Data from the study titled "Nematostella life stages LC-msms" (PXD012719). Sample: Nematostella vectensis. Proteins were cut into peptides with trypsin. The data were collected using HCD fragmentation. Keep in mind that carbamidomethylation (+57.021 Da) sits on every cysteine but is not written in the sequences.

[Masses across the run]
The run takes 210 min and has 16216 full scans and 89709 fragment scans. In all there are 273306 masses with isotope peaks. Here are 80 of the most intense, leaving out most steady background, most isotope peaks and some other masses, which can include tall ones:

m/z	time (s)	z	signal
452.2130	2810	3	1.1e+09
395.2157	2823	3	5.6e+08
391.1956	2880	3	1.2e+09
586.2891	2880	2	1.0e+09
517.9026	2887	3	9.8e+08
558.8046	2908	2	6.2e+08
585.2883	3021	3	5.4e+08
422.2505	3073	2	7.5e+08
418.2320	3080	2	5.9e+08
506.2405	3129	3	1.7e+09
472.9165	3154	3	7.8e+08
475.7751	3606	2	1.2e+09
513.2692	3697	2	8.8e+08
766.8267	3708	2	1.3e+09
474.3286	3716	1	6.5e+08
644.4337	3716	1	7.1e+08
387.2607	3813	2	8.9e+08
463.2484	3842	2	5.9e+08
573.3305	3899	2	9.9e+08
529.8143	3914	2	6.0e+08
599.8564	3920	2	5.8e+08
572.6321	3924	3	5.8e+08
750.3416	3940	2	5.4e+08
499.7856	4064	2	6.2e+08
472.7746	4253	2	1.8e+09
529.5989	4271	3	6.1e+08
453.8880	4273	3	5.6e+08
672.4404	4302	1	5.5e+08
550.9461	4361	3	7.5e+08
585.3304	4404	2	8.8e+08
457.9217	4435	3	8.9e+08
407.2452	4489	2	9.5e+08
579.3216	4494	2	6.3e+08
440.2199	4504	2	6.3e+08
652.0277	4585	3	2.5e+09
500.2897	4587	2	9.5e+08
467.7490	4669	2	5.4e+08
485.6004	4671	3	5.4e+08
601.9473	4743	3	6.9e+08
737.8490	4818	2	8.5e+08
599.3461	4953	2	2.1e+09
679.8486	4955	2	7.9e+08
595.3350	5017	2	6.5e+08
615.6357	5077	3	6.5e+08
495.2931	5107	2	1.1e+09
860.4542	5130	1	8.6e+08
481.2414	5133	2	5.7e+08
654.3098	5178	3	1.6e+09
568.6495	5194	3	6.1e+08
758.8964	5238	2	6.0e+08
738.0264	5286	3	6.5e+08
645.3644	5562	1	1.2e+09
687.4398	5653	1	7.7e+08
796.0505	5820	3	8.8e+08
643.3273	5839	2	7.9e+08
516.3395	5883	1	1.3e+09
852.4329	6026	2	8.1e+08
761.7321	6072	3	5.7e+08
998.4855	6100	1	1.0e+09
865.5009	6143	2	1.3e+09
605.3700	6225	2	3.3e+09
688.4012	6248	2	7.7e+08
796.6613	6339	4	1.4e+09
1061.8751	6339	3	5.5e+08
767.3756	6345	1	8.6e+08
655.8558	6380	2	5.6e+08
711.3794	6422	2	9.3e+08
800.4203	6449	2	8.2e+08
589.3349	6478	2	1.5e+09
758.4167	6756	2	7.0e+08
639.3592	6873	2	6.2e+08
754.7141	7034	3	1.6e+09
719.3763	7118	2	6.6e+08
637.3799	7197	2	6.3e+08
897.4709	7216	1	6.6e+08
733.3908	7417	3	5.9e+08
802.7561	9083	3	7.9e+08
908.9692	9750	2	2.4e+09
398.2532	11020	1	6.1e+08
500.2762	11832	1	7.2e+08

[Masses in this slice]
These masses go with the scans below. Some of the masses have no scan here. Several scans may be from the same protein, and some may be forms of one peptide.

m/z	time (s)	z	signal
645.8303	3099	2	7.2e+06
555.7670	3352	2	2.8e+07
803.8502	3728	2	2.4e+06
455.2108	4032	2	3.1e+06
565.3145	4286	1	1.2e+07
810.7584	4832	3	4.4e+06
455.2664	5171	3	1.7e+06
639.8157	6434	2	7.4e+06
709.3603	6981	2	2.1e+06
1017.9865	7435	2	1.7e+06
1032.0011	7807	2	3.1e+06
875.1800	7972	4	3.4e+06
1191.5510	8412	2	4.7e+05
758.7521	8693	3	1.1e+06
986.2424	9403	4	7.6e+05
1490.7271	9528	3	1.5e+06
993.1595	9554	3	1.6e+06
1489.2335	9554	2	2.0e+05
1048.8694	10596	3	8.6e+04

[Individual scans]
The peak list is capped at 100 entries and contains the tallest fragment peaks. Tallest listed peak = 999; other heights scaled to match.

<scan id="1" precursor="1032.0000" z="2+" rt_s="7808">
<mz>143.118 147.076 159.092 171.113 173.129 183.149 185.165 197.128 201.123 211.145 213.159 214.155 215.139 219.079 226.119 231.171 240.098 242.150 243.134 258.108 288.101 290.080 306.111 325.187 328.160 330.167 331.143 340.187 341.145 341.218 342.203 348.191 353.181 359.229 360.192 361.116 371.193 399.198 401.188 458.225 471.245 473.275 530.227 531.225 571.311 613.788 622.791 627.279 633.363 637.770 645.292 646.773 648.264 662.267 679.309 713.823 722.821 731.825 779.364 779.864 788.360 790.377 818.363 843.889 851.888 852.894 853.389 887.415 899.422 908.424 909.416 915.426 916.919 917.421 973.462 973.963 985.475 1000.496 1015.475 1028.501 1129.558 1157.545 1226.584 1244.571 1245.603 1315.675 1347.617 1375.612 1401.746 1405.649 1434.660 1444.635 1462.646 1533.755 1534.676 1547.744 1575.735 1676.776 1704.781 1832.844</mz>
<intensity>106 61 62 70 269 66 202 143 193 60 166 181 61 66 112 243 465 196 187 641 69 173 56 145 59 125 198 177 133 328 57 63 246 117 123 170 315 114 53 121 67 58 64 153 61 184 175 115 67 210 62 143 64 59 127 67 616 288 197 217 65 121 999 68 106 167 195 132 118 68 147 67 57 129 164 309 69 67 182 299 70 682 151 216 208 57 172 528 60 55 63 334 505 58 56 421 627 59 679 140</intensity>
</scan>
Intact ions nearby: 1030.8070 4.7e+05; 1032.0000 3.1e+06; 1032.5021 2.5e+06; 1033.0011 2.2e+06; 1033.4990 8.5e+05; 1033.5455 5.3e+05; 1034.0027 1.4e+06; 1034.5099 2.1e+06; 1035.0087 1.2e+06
Rank 1: GICEAMRPLESMSIEQLV (99%)
Protein: Dynein heavy chain, cytoplasmic (NEMVEDRAFT_v1g241316, A7RXA1)
Annotated peaks: y(2) at 231.171 | y(3) at 359.229 | y(12) at 1401.746 | b(2) at 171.113 | b(3) at 331.143 | b(5) at 531.225 | b(6) at 662.267 | b(7) at 818.363 | b(8) at 915.426 | b(9) at 1028.501 | b(10) at 1157.545 | b(11) at 1244.571 | b(11)^2 at 622.791 | b(12) at 1375.612 | b(13) at 1462.646 | b(13)^2 at 731.825 | b(14) at 1575.735 | b(14)^2 at 788.360 | b(15) at 1704.781 | b(15)^2 at 852.894 | b(16) at 1832.844 | b(16)^2 at 916.919 | b(17)^2 at 973.462 | y(2)-18 at 213.159 | y(3)-18 at 341.218 | y(3)-17 at 342.203 | y(4)-17 at 471.245 | b(11)-18 at 1226.584 | b(11)-18^2 at 613.788 | b(12)-18^2 at 679.309 | b(13)-18 at 1444.635 | b(13)-18^2 at 722.821 | b(14)-18^2 at 779.364 | b(14)-17^2 at 779.864 | b(15)-18^2 at 843.889 | a(2) at 143.118 | a(12) at 1347.617 | a(13) at 1434.660 | a(14) at 1547.744 | a(15) at 1676.776 | SI-28 internal at 173.129 | PL-28 internal at 183.149 | SI internal at 201.123 | PL internal at 211.145 | QL-28 internal at 214.155 | LE-28 internal at 215.139 | SM internal at 219.079 | EQ-18 internal at 240.098 | QL internal at 242.150 | LE internal at 243.134 | EQ internal at 258.108 | SMS-18 internal at 288.101 | CE internal at 290.080 | SMS internal at 306.111 | LES internal at 330.167 | PLE internal at 340.187 | IEQ-18 internal at 353.181 | CEA internal at 361.116 | IEQ internal at 371.193 | SIEQ internal at 458.225 | PLESMS internal at 645.292 | b(15)^2+i at 853.389 | b(17)^2+i at 973.963

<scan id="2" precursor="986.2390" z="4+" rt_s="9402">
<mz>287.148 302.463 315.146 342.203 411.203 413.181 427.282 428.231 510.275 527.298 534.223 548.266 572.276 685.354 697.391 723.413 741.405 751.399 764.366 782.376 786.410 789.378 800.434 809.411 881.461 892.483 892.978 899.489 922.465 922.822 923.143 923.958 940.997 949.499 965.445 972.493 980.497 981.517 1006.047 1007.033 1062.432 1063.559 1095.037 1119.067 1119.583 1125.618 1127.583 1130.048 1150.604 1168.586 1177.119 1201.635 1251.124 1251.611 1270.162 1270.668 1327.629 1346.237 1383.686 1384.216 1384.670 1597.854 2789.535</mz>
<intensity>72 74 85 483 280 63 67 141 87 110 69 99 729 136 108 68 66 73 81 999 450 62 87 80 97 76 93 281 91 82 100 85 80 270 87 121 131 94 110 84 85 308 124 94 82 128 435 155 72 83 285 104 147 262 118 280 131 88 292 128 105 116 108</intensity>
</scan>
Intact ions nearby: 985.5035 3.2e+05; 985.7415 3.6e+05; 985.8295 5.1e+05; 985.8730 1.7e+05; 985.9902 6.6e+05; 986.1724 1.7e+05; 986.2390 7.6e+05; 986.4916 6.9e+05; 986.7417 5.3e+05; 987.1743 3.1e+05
Rank 1: QWIVFDGDVDPEWVENLNSVLDDNKLLTLPNGER at M+2 (85%)
Protein: Dynein heavy chain, cytoplasmic (NEMVEDRAFT_v1g241316, A7RXA1)
Annotated peaks: y(5) at 572.276 | y(6) at 685.354 | y(7) at 786.410 | y(8) at 899.489 | y(14) at 1597.854 | y(16)^2 at 892.483 | y(17)^2 at 949.499 | y(18)^2 at 1006.047 | y(20)^2 at 1127.583 | y(21)^2 at 1177.119 | y(22)^2 at 1270.162 | y(24)^3 at 922.465 | b(2) at 315.146 | b(3) at 428.231 | b(4) at 527.298 | b(6) at 789.378 | y(17)-17^2 at 940.997 | y(20)-17^2 at 1119.067 | y(21)-17^2 at 1168.586 | b(3)-17 at 411.203 | b(4)-17 at 510.275 | a(2) at 287.148 | PEW internal at 413.181 | y(16)^2+i at 892.978 | y(22)^2+i at 1270.668

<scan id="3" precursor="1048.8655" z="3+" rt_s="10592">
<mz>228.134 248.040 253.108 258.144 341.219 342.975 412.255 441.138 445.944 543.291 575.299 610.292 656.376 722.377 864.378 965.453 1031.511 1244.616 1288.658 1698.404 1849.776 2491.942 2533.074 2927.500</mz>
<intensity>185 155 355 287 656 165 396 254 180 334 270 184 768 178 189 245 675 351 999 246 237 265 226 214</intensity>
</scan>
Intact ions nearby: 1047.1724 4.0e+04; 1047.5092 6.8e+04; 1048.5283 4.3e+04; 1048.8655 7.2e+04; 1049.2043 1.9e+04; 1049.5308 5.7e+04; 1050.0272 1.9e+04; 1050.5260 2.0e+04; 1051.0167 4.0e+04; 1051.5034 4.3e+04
Rank 1: NLLAMLPEGPEVLQDAYGSIEDIVEAVEK at M+2 (45%); else NLLAMLPEGPEVLQ(+0.98)DAYGSIEDIVEAVEK at M+1 (45%)
The extra dalton could be deamidation or an isotope peak.
Protein: Dynein heavy chain, cytoplasmic (NEMVEDRAFT_v1g241316, A7RXA1)
Annotated peaks for the first candidate: y(5) at 575.299 | y(9) at 1031.511 | y(12) at 1288.658 | b(2) at 228.134 | b(3) at 341.219 | b(4) at 412.255 | b(5) at 543.291 | b(6) at 656.376 | y(2)-18 at 258.144

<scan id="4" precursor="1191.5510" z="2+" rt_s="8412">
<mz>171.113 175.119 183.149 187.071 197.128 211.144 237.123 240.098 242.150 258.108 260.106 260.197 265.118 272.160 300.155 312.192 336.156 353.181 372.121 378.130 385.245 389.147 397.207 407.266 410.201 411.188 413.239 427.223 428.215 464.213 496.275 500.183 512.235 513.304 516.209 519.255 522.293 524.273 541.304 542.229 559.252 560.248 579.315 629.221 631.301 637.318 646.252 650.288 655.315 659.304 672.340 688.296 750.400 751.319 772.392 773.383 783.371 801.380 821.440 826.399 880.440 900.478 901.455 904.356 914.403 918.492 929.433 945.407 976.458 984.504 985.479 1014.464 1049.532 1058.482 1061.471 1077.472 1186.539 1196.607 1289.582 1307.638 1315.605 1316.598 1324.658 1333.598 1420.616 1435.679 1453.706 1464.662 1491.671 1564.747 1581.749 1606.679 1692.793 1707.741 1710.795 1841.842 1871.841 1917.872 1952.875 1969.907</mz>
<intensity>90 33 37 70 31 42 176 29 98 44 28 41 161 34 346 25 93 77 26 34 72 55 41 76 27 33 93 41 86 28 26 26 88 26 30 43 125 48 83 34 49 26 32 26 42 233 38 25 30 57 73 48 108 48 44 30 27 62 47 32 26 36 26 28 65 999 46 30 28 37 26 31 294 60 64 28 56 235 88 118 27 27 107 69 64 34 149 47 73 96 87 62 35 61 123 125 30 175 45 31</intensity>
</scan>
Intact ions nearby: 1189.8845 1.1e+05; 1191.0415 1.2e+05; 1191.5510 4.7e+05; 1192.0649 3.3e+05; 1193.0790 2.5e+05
Rank 1: TYAQPLTDAMVEFYTMSQER at M+1 (99%)
Protein: Dynein heavy chain, cytoplasmic (NEMVEDRAFT_v1g241316, A7RXA1)
Annotated peaks: y(1) at 175.119 | y(4) at 519.255 | y(5) at 650.288 | y(7) at 914.403 | y(8) at 1061.471 | y(10) at 1289.582 | y(11) at 1420.616 | y(12) at 1491.671 | y(13) at 1606.679 | y(14) at 1707.741 | y(16) at 1917.872 | b(2) at 265.118 | b(3) at 336.156 | b(4) at 464.213 | y(17)-18^2 at 1014.464 | a(2) at 237.123

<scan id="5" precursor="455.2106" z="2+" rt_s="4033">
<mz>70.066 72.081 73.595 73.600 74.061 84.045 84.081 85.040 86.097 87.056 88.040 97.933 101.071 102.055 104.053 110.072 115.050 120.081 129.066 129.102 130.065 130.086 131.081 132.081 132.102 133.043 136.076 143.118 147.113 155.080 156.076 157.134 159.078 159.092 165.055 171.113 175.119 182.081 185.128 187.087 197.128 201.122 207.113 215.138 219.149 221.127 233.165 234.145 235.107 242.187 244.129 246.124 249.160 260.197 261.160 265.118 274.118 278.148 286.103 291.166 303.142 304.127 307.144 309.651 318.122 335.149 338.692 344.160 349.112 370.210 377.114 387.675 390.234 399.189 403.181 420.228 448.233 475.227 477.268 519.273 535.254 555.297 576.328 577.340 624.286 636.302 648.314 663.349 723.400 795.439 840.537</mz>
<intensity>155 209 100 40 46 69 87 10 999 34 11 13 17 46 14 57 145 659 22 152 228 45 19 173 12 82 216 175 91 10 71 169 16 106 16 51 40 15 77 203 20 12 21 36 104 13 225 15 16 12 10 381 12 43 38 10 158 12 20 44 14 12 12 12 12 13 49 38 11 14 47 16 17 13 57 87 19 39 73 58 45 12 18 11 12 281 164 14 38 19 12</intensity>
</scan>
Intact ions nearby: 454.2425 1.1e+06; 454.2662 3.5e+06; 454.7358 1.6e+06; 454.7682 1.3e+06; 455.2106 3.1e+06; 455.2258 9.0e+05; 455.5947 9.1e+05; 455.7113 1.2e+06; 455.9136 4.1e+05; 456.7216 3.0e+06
Rank 1: SWTDCLK (95%)
Protein: Dynein heavy chain, cytoplasmic (NEMVEDRAFT_v1g241316, A7RXA1)
Annotated peaks: y(1) at 147.113 | y(2) at 260.197 | y(3) at 420.228 | y(4) at 535.254 | y(5) at 636.302 | b(2) at 274.118 | y(1)-18 at 129.102 | y(1)-17 at 130.086 | y(2)-18 at 242.187 | y(5)-18^2 at 309.651 | y(6)-17^2 at 403.181 | a(2) at 246.124 | TDC internal at 377.114 | immonium T at 74.061 | immonium K-17 at 84.081 | immonium L/I at 86.097 | immonium D at 88.040 | immonium C(cam) at 133.043 | immonium W at 159.092

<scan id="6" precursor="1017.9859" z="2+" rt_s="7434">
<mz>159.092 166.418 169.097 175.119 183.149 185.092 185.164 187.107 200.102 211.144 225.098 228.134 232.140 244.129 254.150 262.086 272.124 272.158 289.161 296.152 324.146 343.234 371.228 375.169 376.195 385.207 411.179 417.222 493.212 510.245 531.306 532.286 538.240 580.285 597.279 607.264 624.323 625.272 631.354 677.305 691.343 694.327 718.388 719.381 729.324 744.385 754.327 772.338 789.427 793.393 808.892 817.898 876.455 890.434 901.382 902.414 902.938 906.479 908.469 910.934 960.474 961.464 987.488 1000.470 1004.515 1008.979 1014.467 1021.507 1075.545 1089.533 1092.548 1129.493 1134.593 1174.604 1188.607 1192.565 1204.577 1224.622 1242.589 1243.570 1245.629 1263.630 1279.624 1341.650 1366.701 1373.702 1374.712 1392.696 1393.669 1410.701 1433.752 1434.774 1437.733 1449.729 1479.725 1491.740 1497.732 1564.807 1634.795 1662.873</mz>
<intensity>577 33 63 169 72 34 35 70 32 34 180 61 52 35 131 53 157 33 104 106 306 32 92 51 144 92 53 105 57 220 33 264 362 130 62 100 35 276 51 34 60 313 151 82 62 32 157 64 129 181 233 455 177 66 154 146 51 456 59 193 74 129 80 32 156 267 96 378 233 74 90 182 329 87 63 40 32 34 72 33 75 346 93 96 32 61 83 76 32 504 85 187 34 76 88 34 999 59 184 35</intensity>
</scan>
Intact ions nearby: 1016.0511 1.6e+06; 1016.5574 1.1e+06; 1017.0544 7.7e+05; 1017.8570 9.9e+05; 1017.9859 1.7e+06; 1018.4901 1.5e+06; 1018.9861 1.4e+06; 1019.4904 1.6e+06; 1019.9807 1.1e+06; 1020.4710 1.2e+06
Rank 1: DVWHSFELDLVNYQNR (99%)
Protein: Dynein heavy chain, cytoplasmic (NEMVEDRAFT_v1g241316, A7RXA1)
Annotated peaks: y(1) at 175.119 | y(2) at 289.161 | y(3) at 417.222 | y(4) at 580.285 | y(5) at 694.327 | y(6) at 793.393 | y(7) at 906.479 | y(8) at 1021.507 | y(9) at 1134.593 | y(10) at 1263.630 | y(11) at 1410.701 | y(12) at 1497.732 | y(13) at 1634.795 | y(13)^2 at 817.898 | y(14)^2 at 910.934 | y(15)^2 at 960.474 | b(4) at 538.240 | b(5) at 625.272 | b(6) at 772.338 | b(7) at 901.382 | b(8) at 1014.467 | b(9) at 1129.493 | b(10) at 1242.589 | b(11) at 1341.650 | y(5)-17 at 677.305 | y(10)-18 at 1245.629 | y(11)-18 at 1392.696 | y(11)-17 at 1393.669 | y(12)-18 at 1479.725 | y(13)-18^2 at 808.892 | b(5)-18 at 607.264 | b(6)-18 at 754.327 | a(2) at 187.107 | a(4) at 510.245 | a(5) at 597.279 | prec-18^2 at 1008.979 | HS internal at 225.098 | WH-28 internal at 296.152 | WH internal at 324.146 | WHS internal at 411.179 | immonium W at 159.092

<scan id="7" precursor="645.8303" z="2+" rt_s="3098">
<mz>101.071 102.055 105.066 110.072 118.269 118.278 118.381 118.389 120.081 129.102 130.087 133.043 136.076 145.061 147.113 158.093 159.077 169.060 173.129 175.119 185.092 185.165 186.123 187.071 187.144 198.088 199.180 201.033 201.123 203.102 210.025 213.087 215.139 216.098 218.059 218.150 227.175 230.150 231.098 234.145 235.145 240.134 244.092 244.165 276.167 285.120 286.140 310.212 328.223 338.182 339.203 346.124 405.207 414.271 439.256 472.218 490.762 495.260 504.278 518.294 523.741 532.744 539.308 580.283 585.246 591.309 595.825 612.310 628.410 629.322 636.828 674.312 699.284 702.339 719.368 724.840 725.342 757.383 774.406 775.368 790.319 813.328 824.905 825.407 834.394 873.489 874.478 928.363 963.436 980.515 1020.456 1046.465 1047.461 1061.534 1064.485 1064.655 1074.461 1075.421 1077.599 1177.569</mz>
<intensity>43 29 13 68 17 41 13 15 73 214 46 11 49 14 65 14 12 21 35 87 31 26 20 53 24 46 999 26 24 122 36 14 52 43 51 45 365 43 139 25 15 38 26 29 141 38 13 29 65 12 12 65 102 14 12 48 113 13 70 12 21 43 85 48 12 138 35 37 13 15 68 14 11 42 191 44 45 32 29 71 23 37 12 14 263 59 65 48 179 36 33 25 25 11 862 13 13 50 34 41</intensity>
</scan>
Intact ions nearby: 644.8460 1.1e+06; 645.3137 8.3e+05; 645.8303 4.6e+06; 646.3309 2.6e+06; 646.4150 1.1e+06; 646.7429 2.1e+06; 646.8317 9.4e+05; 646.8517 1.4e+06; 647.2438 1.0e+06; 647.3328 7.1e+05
Rank 1: IITEDQSVETR (99%)
Protein: Dynein heavy chain, cytoplasmic (NEMVEDRAFT_v1g241316, A7RXA1)
Annotated peaks: y(1) at 175.119 | y(2) at 276.167 | y(3) at 405.207 | y(4) at 504.278 | y(5) at 591.309 | y(6) at 719.368 | y(7) at 834.394 | y(8) at 963.436 | y(9) at 1064.485 | y(9)^2 at 532.744 | y(10) at 1177.569 | b(2) at 227.175 | b(3) at 328.223 | y(1)-17 at 158.093 | y(6)-17 at 702.339 | y(9)-18 at 1046.465 | y(9)-17 at 1047.461 | y(9)-18^2 at 523.741 | y(10)-18^2 at 580.283 | b(3)-18 at 310.212 | b(4)-18 at 439.256 | a(2) at 199.180 | prec-18^2 at 636.828 | IT-28 internal at 187.144 | QS-18 internal at 198.088 | TE-28 internal at 203.102 | TE-18 internal at 213.087 | IT internal at 215.139 | QS internal at 216.098 | TE internal at 231.098 | DQ internal at 244.092 | TED internal at 346.124 | immonium Q at 101.071 | immonium E at 102.055

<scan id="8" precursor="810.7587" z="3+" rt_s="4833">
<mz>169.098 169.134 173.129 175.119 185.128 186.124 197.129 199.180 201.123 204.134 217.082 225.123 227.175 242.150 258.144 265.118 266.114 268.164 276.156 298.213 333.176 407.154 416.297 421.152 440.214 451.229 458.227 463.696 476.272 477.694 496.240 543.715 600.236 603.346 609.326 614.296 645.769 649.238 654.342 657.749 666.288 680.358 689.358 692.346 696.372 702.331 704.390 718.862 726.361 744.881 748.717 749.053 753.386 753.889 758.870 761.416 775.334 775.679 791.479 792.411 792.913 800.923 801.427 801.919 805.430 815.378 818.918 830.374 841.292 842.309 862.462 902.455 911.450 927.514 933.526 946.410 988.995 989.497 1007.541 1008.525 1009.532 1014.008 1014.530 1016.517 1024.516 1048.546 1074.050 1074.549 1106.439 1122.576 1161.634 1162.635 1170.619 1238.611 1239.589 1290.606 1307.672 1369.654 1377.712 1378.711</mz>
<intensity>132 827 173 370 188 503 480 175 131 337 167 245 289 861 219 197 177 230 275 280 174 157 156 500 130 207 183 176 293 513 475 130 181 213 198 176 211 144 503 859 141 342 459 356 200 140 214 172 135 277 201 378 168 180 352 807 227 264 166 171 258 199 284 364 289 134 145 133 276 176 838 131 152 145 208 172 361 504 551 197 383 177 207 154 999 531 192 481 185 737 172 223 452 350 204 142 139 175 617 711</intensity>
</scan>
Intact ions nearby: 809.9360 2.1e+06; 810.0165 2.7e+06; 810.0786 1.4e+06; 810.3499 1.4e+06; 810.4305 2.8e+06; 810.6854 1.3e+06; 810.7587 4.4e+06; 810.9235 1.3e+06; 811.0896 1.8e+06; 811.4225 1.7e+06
Rank 1: GKPVAGSMRPDQALNNLAIYEGK at M+1 (90%)
Protein: Dynein heavy chain, cytoplasmic (NEMVEDRAFT_v1g241316, A7RXA1)
Annotated peaks: y(2) at 204.134 | y(3) at 333.176 | y(4) at 496.240 | y(5) at 609.326 | y(6) at 680.358 | y(18)^2 at 988.995 | y(19)^2 at 1024.516 | y(20)^2 at 1074.050 | y(21)^2 at 1122.576 | y(21)^3 at 748.717 | b(2) at 186.124 | b(16)^2 at 818.918 | b(2)-17 at 169.098 | b(15)-17^2 at 753.386 | b(18)-17^2 at 902.455 | y(21)^3+i at 749.053 | b(15)-17^2+i at 753.889 | y(18)^2+i at 989.497 | y(20)^2+i at 1074.549

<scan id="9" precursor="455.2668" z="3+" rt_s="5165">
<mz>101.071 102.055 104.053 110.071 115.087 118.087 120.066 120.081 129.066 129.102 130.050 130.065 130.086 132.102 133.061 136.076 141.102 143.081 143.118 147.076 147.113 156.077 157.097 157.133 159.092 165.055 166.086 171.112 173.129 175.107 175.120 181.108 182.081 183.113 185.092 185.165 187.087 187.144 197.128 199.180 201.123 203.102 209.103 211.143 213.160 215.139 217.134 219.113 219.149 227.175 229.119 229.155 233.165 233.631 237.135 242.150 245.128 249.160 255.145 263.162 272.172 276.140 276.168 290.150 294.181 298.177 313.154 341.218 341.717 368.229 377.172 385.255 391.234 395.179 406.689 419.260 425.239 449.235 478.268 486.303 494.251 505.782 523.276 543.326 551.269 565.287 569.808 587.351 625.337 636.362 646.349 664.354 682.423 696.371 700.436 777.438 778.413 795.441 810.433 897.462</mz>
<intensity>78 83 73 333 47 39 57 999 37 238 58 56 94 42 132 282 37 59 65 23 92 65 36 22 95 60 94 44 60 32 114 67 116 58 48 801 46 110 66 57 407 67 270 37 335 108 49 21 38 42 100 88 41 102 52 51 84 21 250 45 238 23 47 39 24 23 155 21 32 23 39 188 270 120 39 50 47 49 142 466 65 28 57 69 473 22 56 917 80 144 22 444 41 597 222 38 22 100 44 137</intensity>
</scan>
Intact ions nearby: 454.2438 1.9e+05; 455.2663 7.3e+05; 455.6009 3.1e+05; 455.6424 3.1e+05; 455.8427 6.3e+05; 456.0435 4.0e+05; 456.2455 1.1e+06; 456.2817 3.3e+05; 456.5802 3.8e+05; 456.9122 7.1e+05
Rank 1: HAWVGIITTLPR (99%)
Protein: Dynein heavy chain, cytoplasmic (NEMVEDRAFT_v1g241316, A7RXA1)
Annotated peaks: y(1) at 175.120 | y(2) at 272.172 | y(3) at 385.255 | y(4) at 486.303 | y(5) at 587.351 | y(5)^2 at 294.181 | y(6) at 700.436 | b(2) at 209.103 | b(3) at 395.179 | b(4) at 494.251 | b(5) at 551.269 | b(5)^2 at 276.140 | b(6) at 664.354 | b(7) at 777.438 | y(2)-17 at 255.145 | y(3)-17 at 368.229 | y(6)-18 at 682.423 | y(6)-18^2 at 341.717 | b(3)-18 at 377.172 | b(6)-18 at 646.349 | a(2) at 181.108 | a(5) at 523.276 | a(6) at 636.362 | immonium H at 110.071 | immonium W at 159.092

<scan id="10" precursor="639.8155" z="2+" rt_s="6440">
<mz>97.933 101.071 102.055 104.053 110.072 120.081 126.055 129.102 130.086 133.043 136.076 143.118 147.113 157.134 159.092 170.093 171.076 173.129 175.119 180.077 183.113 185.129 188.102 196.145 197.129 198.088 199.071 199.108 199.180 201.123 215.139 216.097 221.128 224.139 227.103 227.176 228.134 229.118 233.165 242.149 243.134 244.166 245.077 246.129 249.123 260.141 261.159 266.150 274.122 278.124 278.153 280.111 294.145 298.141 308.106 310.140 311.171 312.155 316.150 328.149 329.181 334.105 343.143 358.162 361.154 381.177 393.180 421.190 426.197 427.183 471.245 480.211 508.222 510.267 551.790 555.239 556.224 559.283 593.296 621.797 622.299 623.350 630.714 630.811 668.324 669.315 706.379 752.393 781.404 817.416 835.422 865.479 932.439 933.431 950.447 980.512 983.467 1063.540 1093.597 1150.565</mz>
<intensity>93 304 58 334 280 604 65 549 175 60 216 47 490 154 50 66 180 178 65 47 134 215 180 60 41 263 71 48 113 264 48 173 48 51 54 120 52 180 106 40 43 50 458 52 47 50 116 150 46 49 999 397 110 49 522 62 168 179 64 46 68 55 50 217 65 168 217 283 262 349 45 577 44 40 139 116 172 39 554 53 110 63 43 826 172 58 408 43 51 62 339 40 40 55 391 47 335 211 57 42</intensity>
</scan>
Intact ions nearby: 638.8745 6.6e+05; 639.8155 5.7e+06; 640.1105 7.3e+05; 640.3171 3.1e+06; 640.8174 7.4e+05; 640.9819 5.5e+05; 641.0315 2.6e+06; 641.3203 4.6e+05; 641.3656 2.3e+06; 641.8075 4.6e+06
Rank 1: QSLDELLSDMK (99%)
Protein: Dynein heavy chain, cytoplasmic (NEMVEDRAFT_v1g241316, A7RXA1)
Annotated peaks: y(1) at 147.113 | y(2) at 278.153 | y(3) at 393.180 | y(4) at 480.211 | y(5) at 593.296 | y(6) at 706.379 | y(7) at 835.422 | y(8) at 950.447 | y(9) at 1063.540 | y(10) at 1150.565 | b(2) at 216.097 | b(3) at 329.181 | y(1)-18 at 129.102 | y(1)-17 at 130.086 | y(2)-18 at 260.141 | y(7)-18 at 817.416 | y(8)-18 at 932.439 | b(2)-18 at 198.088 | b(2)-17 at 199.071 | b(3)-18 at 311.171 | b(3)-17 at 312.155 | b(4)-18 at 426.197 | b(4)-17 at 427.183 | b(5)-18 at 555.239 | b(5)-17 at 556.224 | b(6)-18 at 668.324 | b(6)-17 at 669.315 | b(7)-18 at 781.404 | b(9)-18 at 983.467 | a(1) at 101.071 | a(2) at 188.102 | prec-18^2 at 630.811 | SL-28 internal at 173.129 | SL-18 internal at 183.113 | LL-28 internal at 199.180 | SL internal at 201.123 | EL-28 internal at 215.139 | LL internal at 227.176 | LD internal at 229.118 | EL internal at 243.134 | DE internal at 245.077 | SLD-18 internal at 298.141 | SLD internal at 316.150 | SDM internal at 334.105 | LDE internal at 358.162 | LDEL internal at 471.245 | immonium E at 102.055 | immonium M at 104.053

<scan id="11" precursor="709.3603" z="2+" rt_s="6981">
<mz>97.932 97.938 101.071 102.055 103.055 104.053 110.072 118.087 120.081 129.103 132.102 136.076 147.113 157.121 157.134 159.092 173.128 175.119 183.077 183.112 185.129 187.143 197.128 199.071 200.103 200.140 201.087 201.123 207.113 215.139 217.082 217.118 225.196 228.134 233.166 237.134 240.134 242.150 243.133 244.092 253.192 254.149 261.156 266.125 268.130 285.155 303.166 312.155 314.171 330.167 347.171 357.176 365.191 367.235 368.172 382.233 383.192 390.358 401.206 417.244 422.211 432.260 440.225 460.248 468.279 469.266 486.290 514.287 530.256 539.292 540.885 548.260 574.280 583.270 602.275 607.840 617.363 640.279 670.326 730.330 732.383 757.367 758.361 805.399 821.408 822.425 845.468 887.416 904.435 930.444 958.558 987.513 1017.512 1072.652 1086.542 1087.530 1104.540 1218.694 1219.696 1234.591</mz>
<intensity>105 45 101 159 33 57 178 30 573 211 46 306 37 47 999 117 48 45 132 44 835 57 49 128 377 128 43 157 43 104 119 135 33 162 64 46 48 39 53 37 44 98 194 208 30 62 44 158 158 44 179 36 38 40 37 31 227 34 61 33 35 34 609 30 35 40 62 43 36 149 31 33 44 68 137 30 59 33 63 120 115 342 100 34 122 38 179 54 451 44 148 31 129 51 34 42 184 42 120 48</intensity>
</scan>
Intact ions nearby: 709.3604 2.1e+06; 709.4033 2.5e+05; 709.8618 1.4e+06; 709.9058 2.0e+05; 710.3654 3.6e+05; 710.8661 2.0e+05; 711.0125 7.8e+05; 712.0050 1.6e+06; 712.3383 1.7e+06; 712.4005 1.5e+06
Rank 1: ALESLFSMVHQGV (99%)
Protein: Dynein heavy chain, cytoplasmic (NEMVEDRAFT_v1g241316, A7RXA1)
Annotated peaks: y(1) at 118.087 | y(3) at 303.166 | y(4) at 440.225 | y(5) at 539.292 | y(6) at 670.326 | y(7) at 757.367 | y(8) at 904.435 | y(9) at 1017.512 | y(10) at 1104.540 | b(2) at 185.129 | b(3) at 314.171 | b(4) at 401.206 | b(5) at 514.287 | y(3)-18 at 285.155 | y(8)-17 at 887.416 | y(10)-18 at 1086.542 | y(10)-17 at 1087.530 | b(4)-18 at 383.192 | a(2) at 157.134 | a(5) at 486.290 | SL-28 internal at 173.128 | SL-18 internal at 183.112 | ES-18 internal at 199.071 | SL internal at 201.123 | LE-28 internal at 215.139 | ES internal at 217.082 | VH internal at 237.134 | LE internal at 243.133 | HQ internal at 266.125 | LES-18 internal at 312.155 | LES internal at 330.167 | VHQ internal at 365.191 | MVH internal at 368.172 | immonium Q at 101.071 | immonium E at 102.055 | immonium M at 104.053 | immonium H at 110.072 | immonium F at 120.081

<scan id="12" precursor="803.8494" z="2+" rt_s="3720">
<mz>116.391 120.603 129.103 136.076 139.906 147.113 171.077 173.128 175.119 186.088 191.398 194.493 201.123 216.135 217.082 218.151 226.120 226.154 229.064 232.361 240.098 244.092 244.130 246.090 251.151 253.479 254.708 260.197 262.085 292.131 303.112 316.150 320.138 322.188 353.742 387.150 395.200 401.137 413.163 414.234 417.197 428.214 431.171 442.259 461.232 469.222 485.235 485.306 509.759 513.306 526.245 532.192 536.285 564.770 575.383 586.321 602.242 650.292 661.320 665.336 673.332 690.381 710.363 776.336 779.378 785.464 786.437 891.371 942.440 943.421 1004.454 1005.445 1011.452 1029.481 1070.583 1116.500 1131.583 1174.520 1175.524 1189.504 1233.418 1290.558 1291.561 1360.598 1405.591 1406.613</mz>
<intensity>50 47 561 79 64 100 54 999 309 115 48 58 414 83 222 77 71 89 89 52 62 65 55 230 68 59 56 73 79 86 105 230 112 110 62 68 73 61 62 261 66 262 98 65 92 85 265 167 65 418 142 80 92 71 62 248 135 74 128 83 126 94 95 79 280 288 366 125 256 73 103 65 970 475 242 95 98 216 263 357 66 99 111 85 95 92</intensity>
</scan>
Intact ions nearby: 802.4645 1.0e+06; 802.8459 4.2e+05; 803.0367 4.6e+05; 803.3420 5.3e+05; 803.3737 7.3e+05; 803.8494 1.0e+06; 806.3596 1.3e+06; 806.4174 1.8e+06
Rank 1: SLDTCSYNNQTFR at M+1 (99%)
Protein: Dynein heavy chain, cytoplasmic (NEMVEDRAFT_v1g241316, A7RXA1)
Annotated peaks: y(1) at 175.119 | y(2) at 322.188 | y(5) at 665.336 | y(6) at 779.378 | y(7) at 942.440 | y(8) at 1029.481 | y(9) at 1189.504 | y(10) at 1290.558 | y(11) at 1405.591 | b(2) at 201.123 | b(3) at 316.150 | b(4) at 417.197 | a(2) at 173.128 | immonium Y at 136.076 | y(10)+i at 1291.561

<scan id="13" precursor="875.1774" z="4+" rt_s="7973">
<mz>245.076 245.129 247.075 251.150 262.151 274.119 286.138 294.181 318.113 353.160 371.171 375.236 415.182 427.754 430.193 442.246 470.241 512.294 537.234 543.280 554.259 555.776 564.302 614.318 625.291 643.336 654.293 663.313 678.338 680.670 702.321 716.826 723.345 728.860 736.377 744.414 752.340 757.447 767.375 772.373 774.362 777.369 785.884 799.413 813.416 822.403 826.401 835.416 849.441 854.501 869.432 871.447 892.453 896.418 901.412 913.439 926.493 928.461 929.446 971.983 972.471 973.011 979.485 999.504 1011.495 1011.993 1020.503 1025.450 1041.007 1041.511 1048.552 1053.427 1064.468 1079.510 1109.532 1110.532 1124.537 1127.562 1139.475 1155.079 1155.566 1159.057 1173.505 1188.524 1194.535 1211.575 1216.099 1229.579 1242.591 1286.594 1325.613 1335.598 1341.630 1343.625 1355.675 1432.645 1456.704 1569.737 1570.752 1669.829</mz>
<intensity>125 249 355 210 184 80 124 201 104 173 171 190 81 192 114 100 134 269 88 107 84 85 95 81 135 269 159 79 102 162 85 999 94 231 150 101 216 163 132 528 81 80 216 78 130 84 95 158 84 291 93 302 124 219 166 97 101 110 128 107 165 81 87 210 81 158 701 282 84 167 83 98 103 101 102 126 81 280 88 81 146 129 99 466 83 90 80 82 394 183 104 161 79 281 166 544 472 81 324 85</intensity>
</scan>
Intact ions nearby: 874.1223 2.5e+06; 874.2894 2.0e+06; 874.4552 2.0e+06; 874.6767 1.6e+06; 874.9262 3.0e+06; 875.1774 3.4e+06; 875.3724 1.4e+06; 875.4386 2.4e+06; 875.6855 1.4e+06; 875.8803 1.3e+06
Rank 1: AVDELNLHSYSNLPSWVNTLDQQVEMHLSR at M+2 (98%)
Protein: Dynein heavy chain, cytoplasmic (NEMVEDRAFT_v1g241316, A7RXA1)
Annotated peaks: y(2) at 262.151 | y(3) at 375.236 | y(4) at 512.294 | y(5) at 643.336 | y(6) at 772.373 | y(7) at 871.447 | y(8) at 999.504 | y(9) at 1127.562 | y(10) at 1242.591 | y(11) at 1355.675 | y(11)^2 at 678.338 | y(13) at 1570.752 | y(13)^2 at 785.884 | y(14) at 1669.829 | y(14)^2 at 835.416 | y(15)^2 at 928.461 | y(16)^2 at 971.983 | y(17)^3 at 680.670 | b(3) at 286.138 | b(4) at 415.182 | b(8) at 892.453 | b(9) at 979.485 | b(11) at 1229.579 | b(12) at 1343.625 | b(13) at 1456.704 | b(13)^2 at 728.860 | b(18)^2 at 1020.503 | y(9)-17 at 1110.532 | y(9)-17^2 at 555.776 | b(10)-18 at 1124.537 | b(11)-18 at 1211.575 | b(12)-18 at 1325.613 | b(12)-18^2 at 663.313 | b(18)-18^2 at 1011.495 | b(18)-17^2 at 1011.993 | DE internal at 245.076 | LH internal at 251.150 | SW internal at 274.119 | PSW-18 internal at 353.160 | PSW internal at 371.171 | PSWV internal at 470.241

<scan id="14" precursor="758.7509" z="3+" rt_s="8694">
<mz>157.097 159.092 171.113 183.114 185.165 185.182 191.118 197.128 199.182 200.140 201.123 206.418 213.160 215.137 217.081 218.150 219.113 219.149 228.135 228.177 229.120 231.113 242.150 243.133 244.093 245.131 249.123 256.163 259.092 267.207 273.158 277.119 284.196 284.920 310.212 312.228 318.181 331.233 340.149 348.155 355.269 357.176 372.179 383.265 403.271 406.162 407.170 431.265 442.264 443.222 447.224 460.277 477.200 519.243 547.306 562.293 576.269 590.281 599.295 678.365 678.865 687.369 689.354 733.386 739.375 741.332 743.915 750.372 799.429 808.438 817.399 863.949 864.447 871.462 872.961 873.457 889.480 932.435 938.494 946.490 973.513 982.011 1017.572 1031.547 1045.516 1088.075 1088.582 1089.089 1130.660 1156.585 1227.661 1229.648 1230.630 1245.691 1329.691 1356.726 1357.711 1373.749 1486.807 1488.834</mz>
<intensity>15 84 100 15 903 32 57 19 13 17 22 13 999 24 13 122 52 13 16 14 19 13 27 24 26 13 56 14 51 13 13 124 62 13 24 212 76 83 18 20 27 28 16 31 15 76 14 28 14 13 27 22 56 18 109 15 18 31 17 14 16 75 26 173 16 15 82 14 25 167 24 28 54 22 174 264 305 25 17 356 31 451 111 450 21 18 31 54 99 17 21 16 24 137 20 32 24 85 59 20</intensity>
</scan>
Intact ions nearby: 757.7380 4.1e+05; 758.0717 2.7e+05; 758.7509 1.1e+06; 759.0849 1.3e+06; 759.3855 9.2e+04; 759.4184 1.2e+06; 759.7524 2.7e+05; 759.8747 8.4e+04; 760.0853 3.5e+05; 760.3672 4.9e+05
Rank 1: VLVAFEELQDLKGVWSELAK (99%)
Protein: Dynein heavy chain, cytoplasmic (NEMVEDRAFT_v1g241316, A7RXA1)
Annotated peaks: y(2) at 218.150 | y(3) at 331.233 | y(4) at 460.277 | y(5) at 547.306 | y(6) at 733.386 | y(8) at 889.480 | y(9) at 1017.572 | y(10) at 1130.660 | y(11) at 1245.691 | y(12) at 1373.749 | y(12)^2 at 687.369 | y(13) at 1486.807 | y(13)^2 at 743.915 | y(14)^2 at 808.438 | y(15)^2 at 872.961 | y(16)^2 at 946.490 | y(17)^2 at 982.011 | y(18)^2 at 1031.547 | y(19)^2 at 1088.075 | b(2) at 213.160 | b(3) at 312.228 | b(4) at 383.265 | y(2)-18 at 200.140 | y(2)-17 at 201.123 | y(4)-18 at 442.264 | y(8)-18 at 871.462 | y(11)-18 at 1227.661 | y(12)-17 at 1356.726 | y(12)-18^2 at 678.365 | y(12)-17^2 at 678.865 | y(14)-18^2 at 799.429 | y(15)-18^2 at 863.949 | y(15)-17^2 at 864.447 | a(2) at 185.165 | a(4) at 355.269 | GV internal at 157.097 | VA internal at 171.113 | AF-28 internal at 191.118 | EL-28 internal at 215.137 | SE internal at 217.081 | AF internal at 219.113 | DL internal at 229.120 | LQ internal at 242.150 | EL internal at 243.133 | QD internal at 244.093 | FE-28 internal at 249.123 | EE internal at 259.092 | FE internal at 277.119 | LVA internal at 284.196 | VAF internal at 318.181 | AFE internal at 348.155 | LQD internal at 357.176 | EEL internal at 372.179 | FEE internal at 406.162 | LVAF internal at 431.265 | VAFE internal at 447.224 | AFEE internal at 477.200 | FEEL internal at 519.243 | immonium W at 159.092 | y(15)^2+i at 873.457 | y(19)^2+i at 1088.582 | y(19)^2+2i at 1089.089

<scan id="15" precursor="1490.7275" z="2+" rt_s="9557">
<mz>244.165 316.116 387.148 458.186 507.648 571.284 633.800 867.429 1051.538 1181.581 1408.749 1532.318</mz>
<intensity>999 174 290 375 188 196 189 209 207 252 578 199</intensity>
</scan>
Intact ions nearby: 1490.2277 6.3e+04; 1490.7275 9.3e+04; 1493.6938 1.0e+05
Rank 1: ADEAAISEGLN(+0.98)EQEILIQSVYETMVPK at M+2 (40%); else ADEAAISEGLNEQ(+0.98)EILIQSVYETMVPK at M+2 (10%); else ADEAAISEGLNEQEILIQSVYETMVPK at M+3 (5%)
The extra dalton could be deamidation or an isotope peak.
Protein: Dynein heavy chain, cytoplasmic (NEMVEDRAFT_v1g241316, A7RXA1), if the peptide is right
Annotated peaks for the first candidate: y(2) at 244.165 | y(7) at 867.429 | y(10) at 1181.581 | b(3) at 316.116 | b(4) at 387.148 | b(5) at 458.186

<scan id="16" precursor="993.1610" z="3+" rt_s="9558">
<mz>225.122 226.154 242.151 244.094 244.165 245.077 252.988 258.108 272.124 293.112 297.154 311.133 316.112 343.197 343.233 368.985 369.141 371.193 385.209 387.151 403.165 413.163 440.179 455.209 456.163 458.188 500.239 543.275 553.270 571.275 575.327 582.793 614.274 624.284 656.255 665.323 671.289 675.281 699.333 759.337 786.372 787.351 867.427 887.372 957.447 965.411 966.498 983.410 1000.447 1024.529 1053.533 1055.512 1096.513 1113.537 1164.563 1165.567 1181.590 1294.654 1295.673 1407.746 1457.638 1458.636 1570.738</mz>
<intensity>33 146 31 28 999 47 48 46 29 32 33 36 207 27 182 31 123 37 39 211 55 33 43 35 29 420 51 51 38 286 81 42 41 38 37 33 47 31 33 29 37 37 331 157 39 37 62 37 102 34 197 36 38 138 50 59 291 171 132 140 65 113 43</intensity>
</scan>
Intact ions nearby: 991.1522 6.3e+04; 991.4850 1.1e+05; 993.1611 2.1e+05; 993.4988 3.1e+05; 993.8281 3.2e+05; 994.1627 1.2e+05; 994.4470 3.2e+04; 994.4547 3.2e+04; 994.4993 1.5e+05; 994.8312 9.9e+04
Rank 1: ADEAAISEGLNEQEILIQSVYETMVPK (99%)
Protein: Dynein heavy chain, cytoplasmic (NEMVEDRAFT_v1g241316, A7RXA1)
Annotated peaks: y(2) at 244.165 | y(3) at 343.233 | y(5) at 575.327 | y(7) at 867.427 | y(8) at 966.498 | y(9) at 1053.533 | y(10) at 1181.590 | y(11) at 1294.654 | y(12) at 1407.746 | b(3) at 316.112 | b(4) at 387.151 | b(5) at 458.188 | b(6) at 571.275 | b(8) at 787.351 | b(10) at 957.447 | b(14) at 1457.638 | b(15) at 1570.738 | y(2)-18 at 226.154 | y(10)-17 at 1164.563 | y(10)-17^2 at 582.793 | b(4)-18 at 369.141 | b(5)-18 at 440.179 | b(6)-18 at 553.270 | a(6) at 543.275 | IQ internal at 242.151 | NE internal at 244.094 | DE internal at 245.077 | EQ internal at 258.108 | EAA internal at 272.124 | YE internal at 293.112 | AAIS internal at 343.197 | QEI internal at 371.193 | EAAI internal at 385.209 | y(10)-17+i at 1165.567 | b(14)+i at 1458.636

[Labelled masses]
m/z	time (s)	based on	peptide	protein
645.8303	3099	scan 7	IITEDQSVETR	Dynein heavy chain, cytoplasmic (A7RXA1)
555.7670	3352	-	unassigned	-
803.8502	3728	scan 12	SLDTCSYNNQTFR at M+1	Dynein heavy chain, cytoplasmic (A7RXA1)
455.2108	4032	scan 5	SWTDCLK	Dynein heavy chain, cytoplasmic (A7RXA1)
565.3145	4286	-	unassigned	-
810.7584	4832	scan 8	GKPVAGSMRPDQALNNLAIYEGK at M+1	Dynein heavy chain, cytoplasmic (A7RXA1)
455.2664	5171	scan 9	HAWVGIITTLPR	Dynein heavy chain, cytoplasmic (A7RXA1)
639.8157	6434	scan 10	QSLDELLSDMK	Dynein heavy chain, cytoplasmic (A7RXA1)
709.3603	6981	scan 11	ALESLFSMVHQGV	Dynein heavy chain, cytoplasmic (A7RXA1)
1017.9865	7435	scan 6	DVWHSFELDLVNYQNR	Dynein heavy chain, cytoplasmic (A7RXA1)
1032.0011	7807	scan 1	GICEAMRPLESMSIEQLV	Dynein heavy chain, cytoplasmic (A7RXA1)
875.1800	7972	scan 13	AVDELNLHSYSNLPSWVNTLDQQVEMHLSR at M+2	Dynein heavy chain, cytoplasmic (A7RXA1)
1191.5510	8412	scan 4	TYAQPLTDAMVEFYTMSQER at M+1	Dynein heavy chain, cytoplasmic (A7RXA1)
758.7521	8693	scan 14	VLVAFEELQDLKGVWSELAK	Dynein heavy chain, cytoplasmic (A7RXA1)
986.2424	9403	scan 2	QWIVFDGDVDPEWVENLNSVLDDNKLLTLPNGER at M+2	Dynein heavy chain, cytoplasmic (A7RXA1)
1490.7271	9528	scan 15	ADEAAISEGLN(+0.98)EQEILIQSVYETMVPK at M+2 (only a guess)	Dynein heavy chain, cytoplasmic (A7RXA1), if the peptide is right
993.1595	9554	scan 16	ADEAAISEGLNEQEILIQSVYETMVPK	Dynein heavy chain, cytoplasmic (A7RXA1)
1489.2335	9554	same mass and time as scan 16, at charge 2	ADEAAISEGLNEQEILIQSVYETMVPK	Dynein heavy chain, cytoplasmic (A7RXA1)
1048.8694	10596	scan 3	NLLAMLPEGPEVLQDAYGSIEDIVEAVEK at M+2 (uncertain)	Dynein heavy chain, cytoplasmic (A7RXA1)

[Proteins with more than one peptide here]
- Scans 1, 2, 3, 4, 5, 6, 7, 8, 9, 10, 11, 12, 13, 14 and 16: 15 peptides of Dynein heavy chain, cytoplasmic (NEMVEDRAFT_v1g241316, A7RXA1). These scans cover residues 870-882, 891-920, 928-934, 993-1004, 1027-1055, 1249-1259, 1270-1292, 1325-1344, 1367-1377, 1474-1489, 2124-2150, 2301-2334, 2454-2466, 2764-2783 and 2805-2822 of its 4655 residues. Scan 15 may belong here too.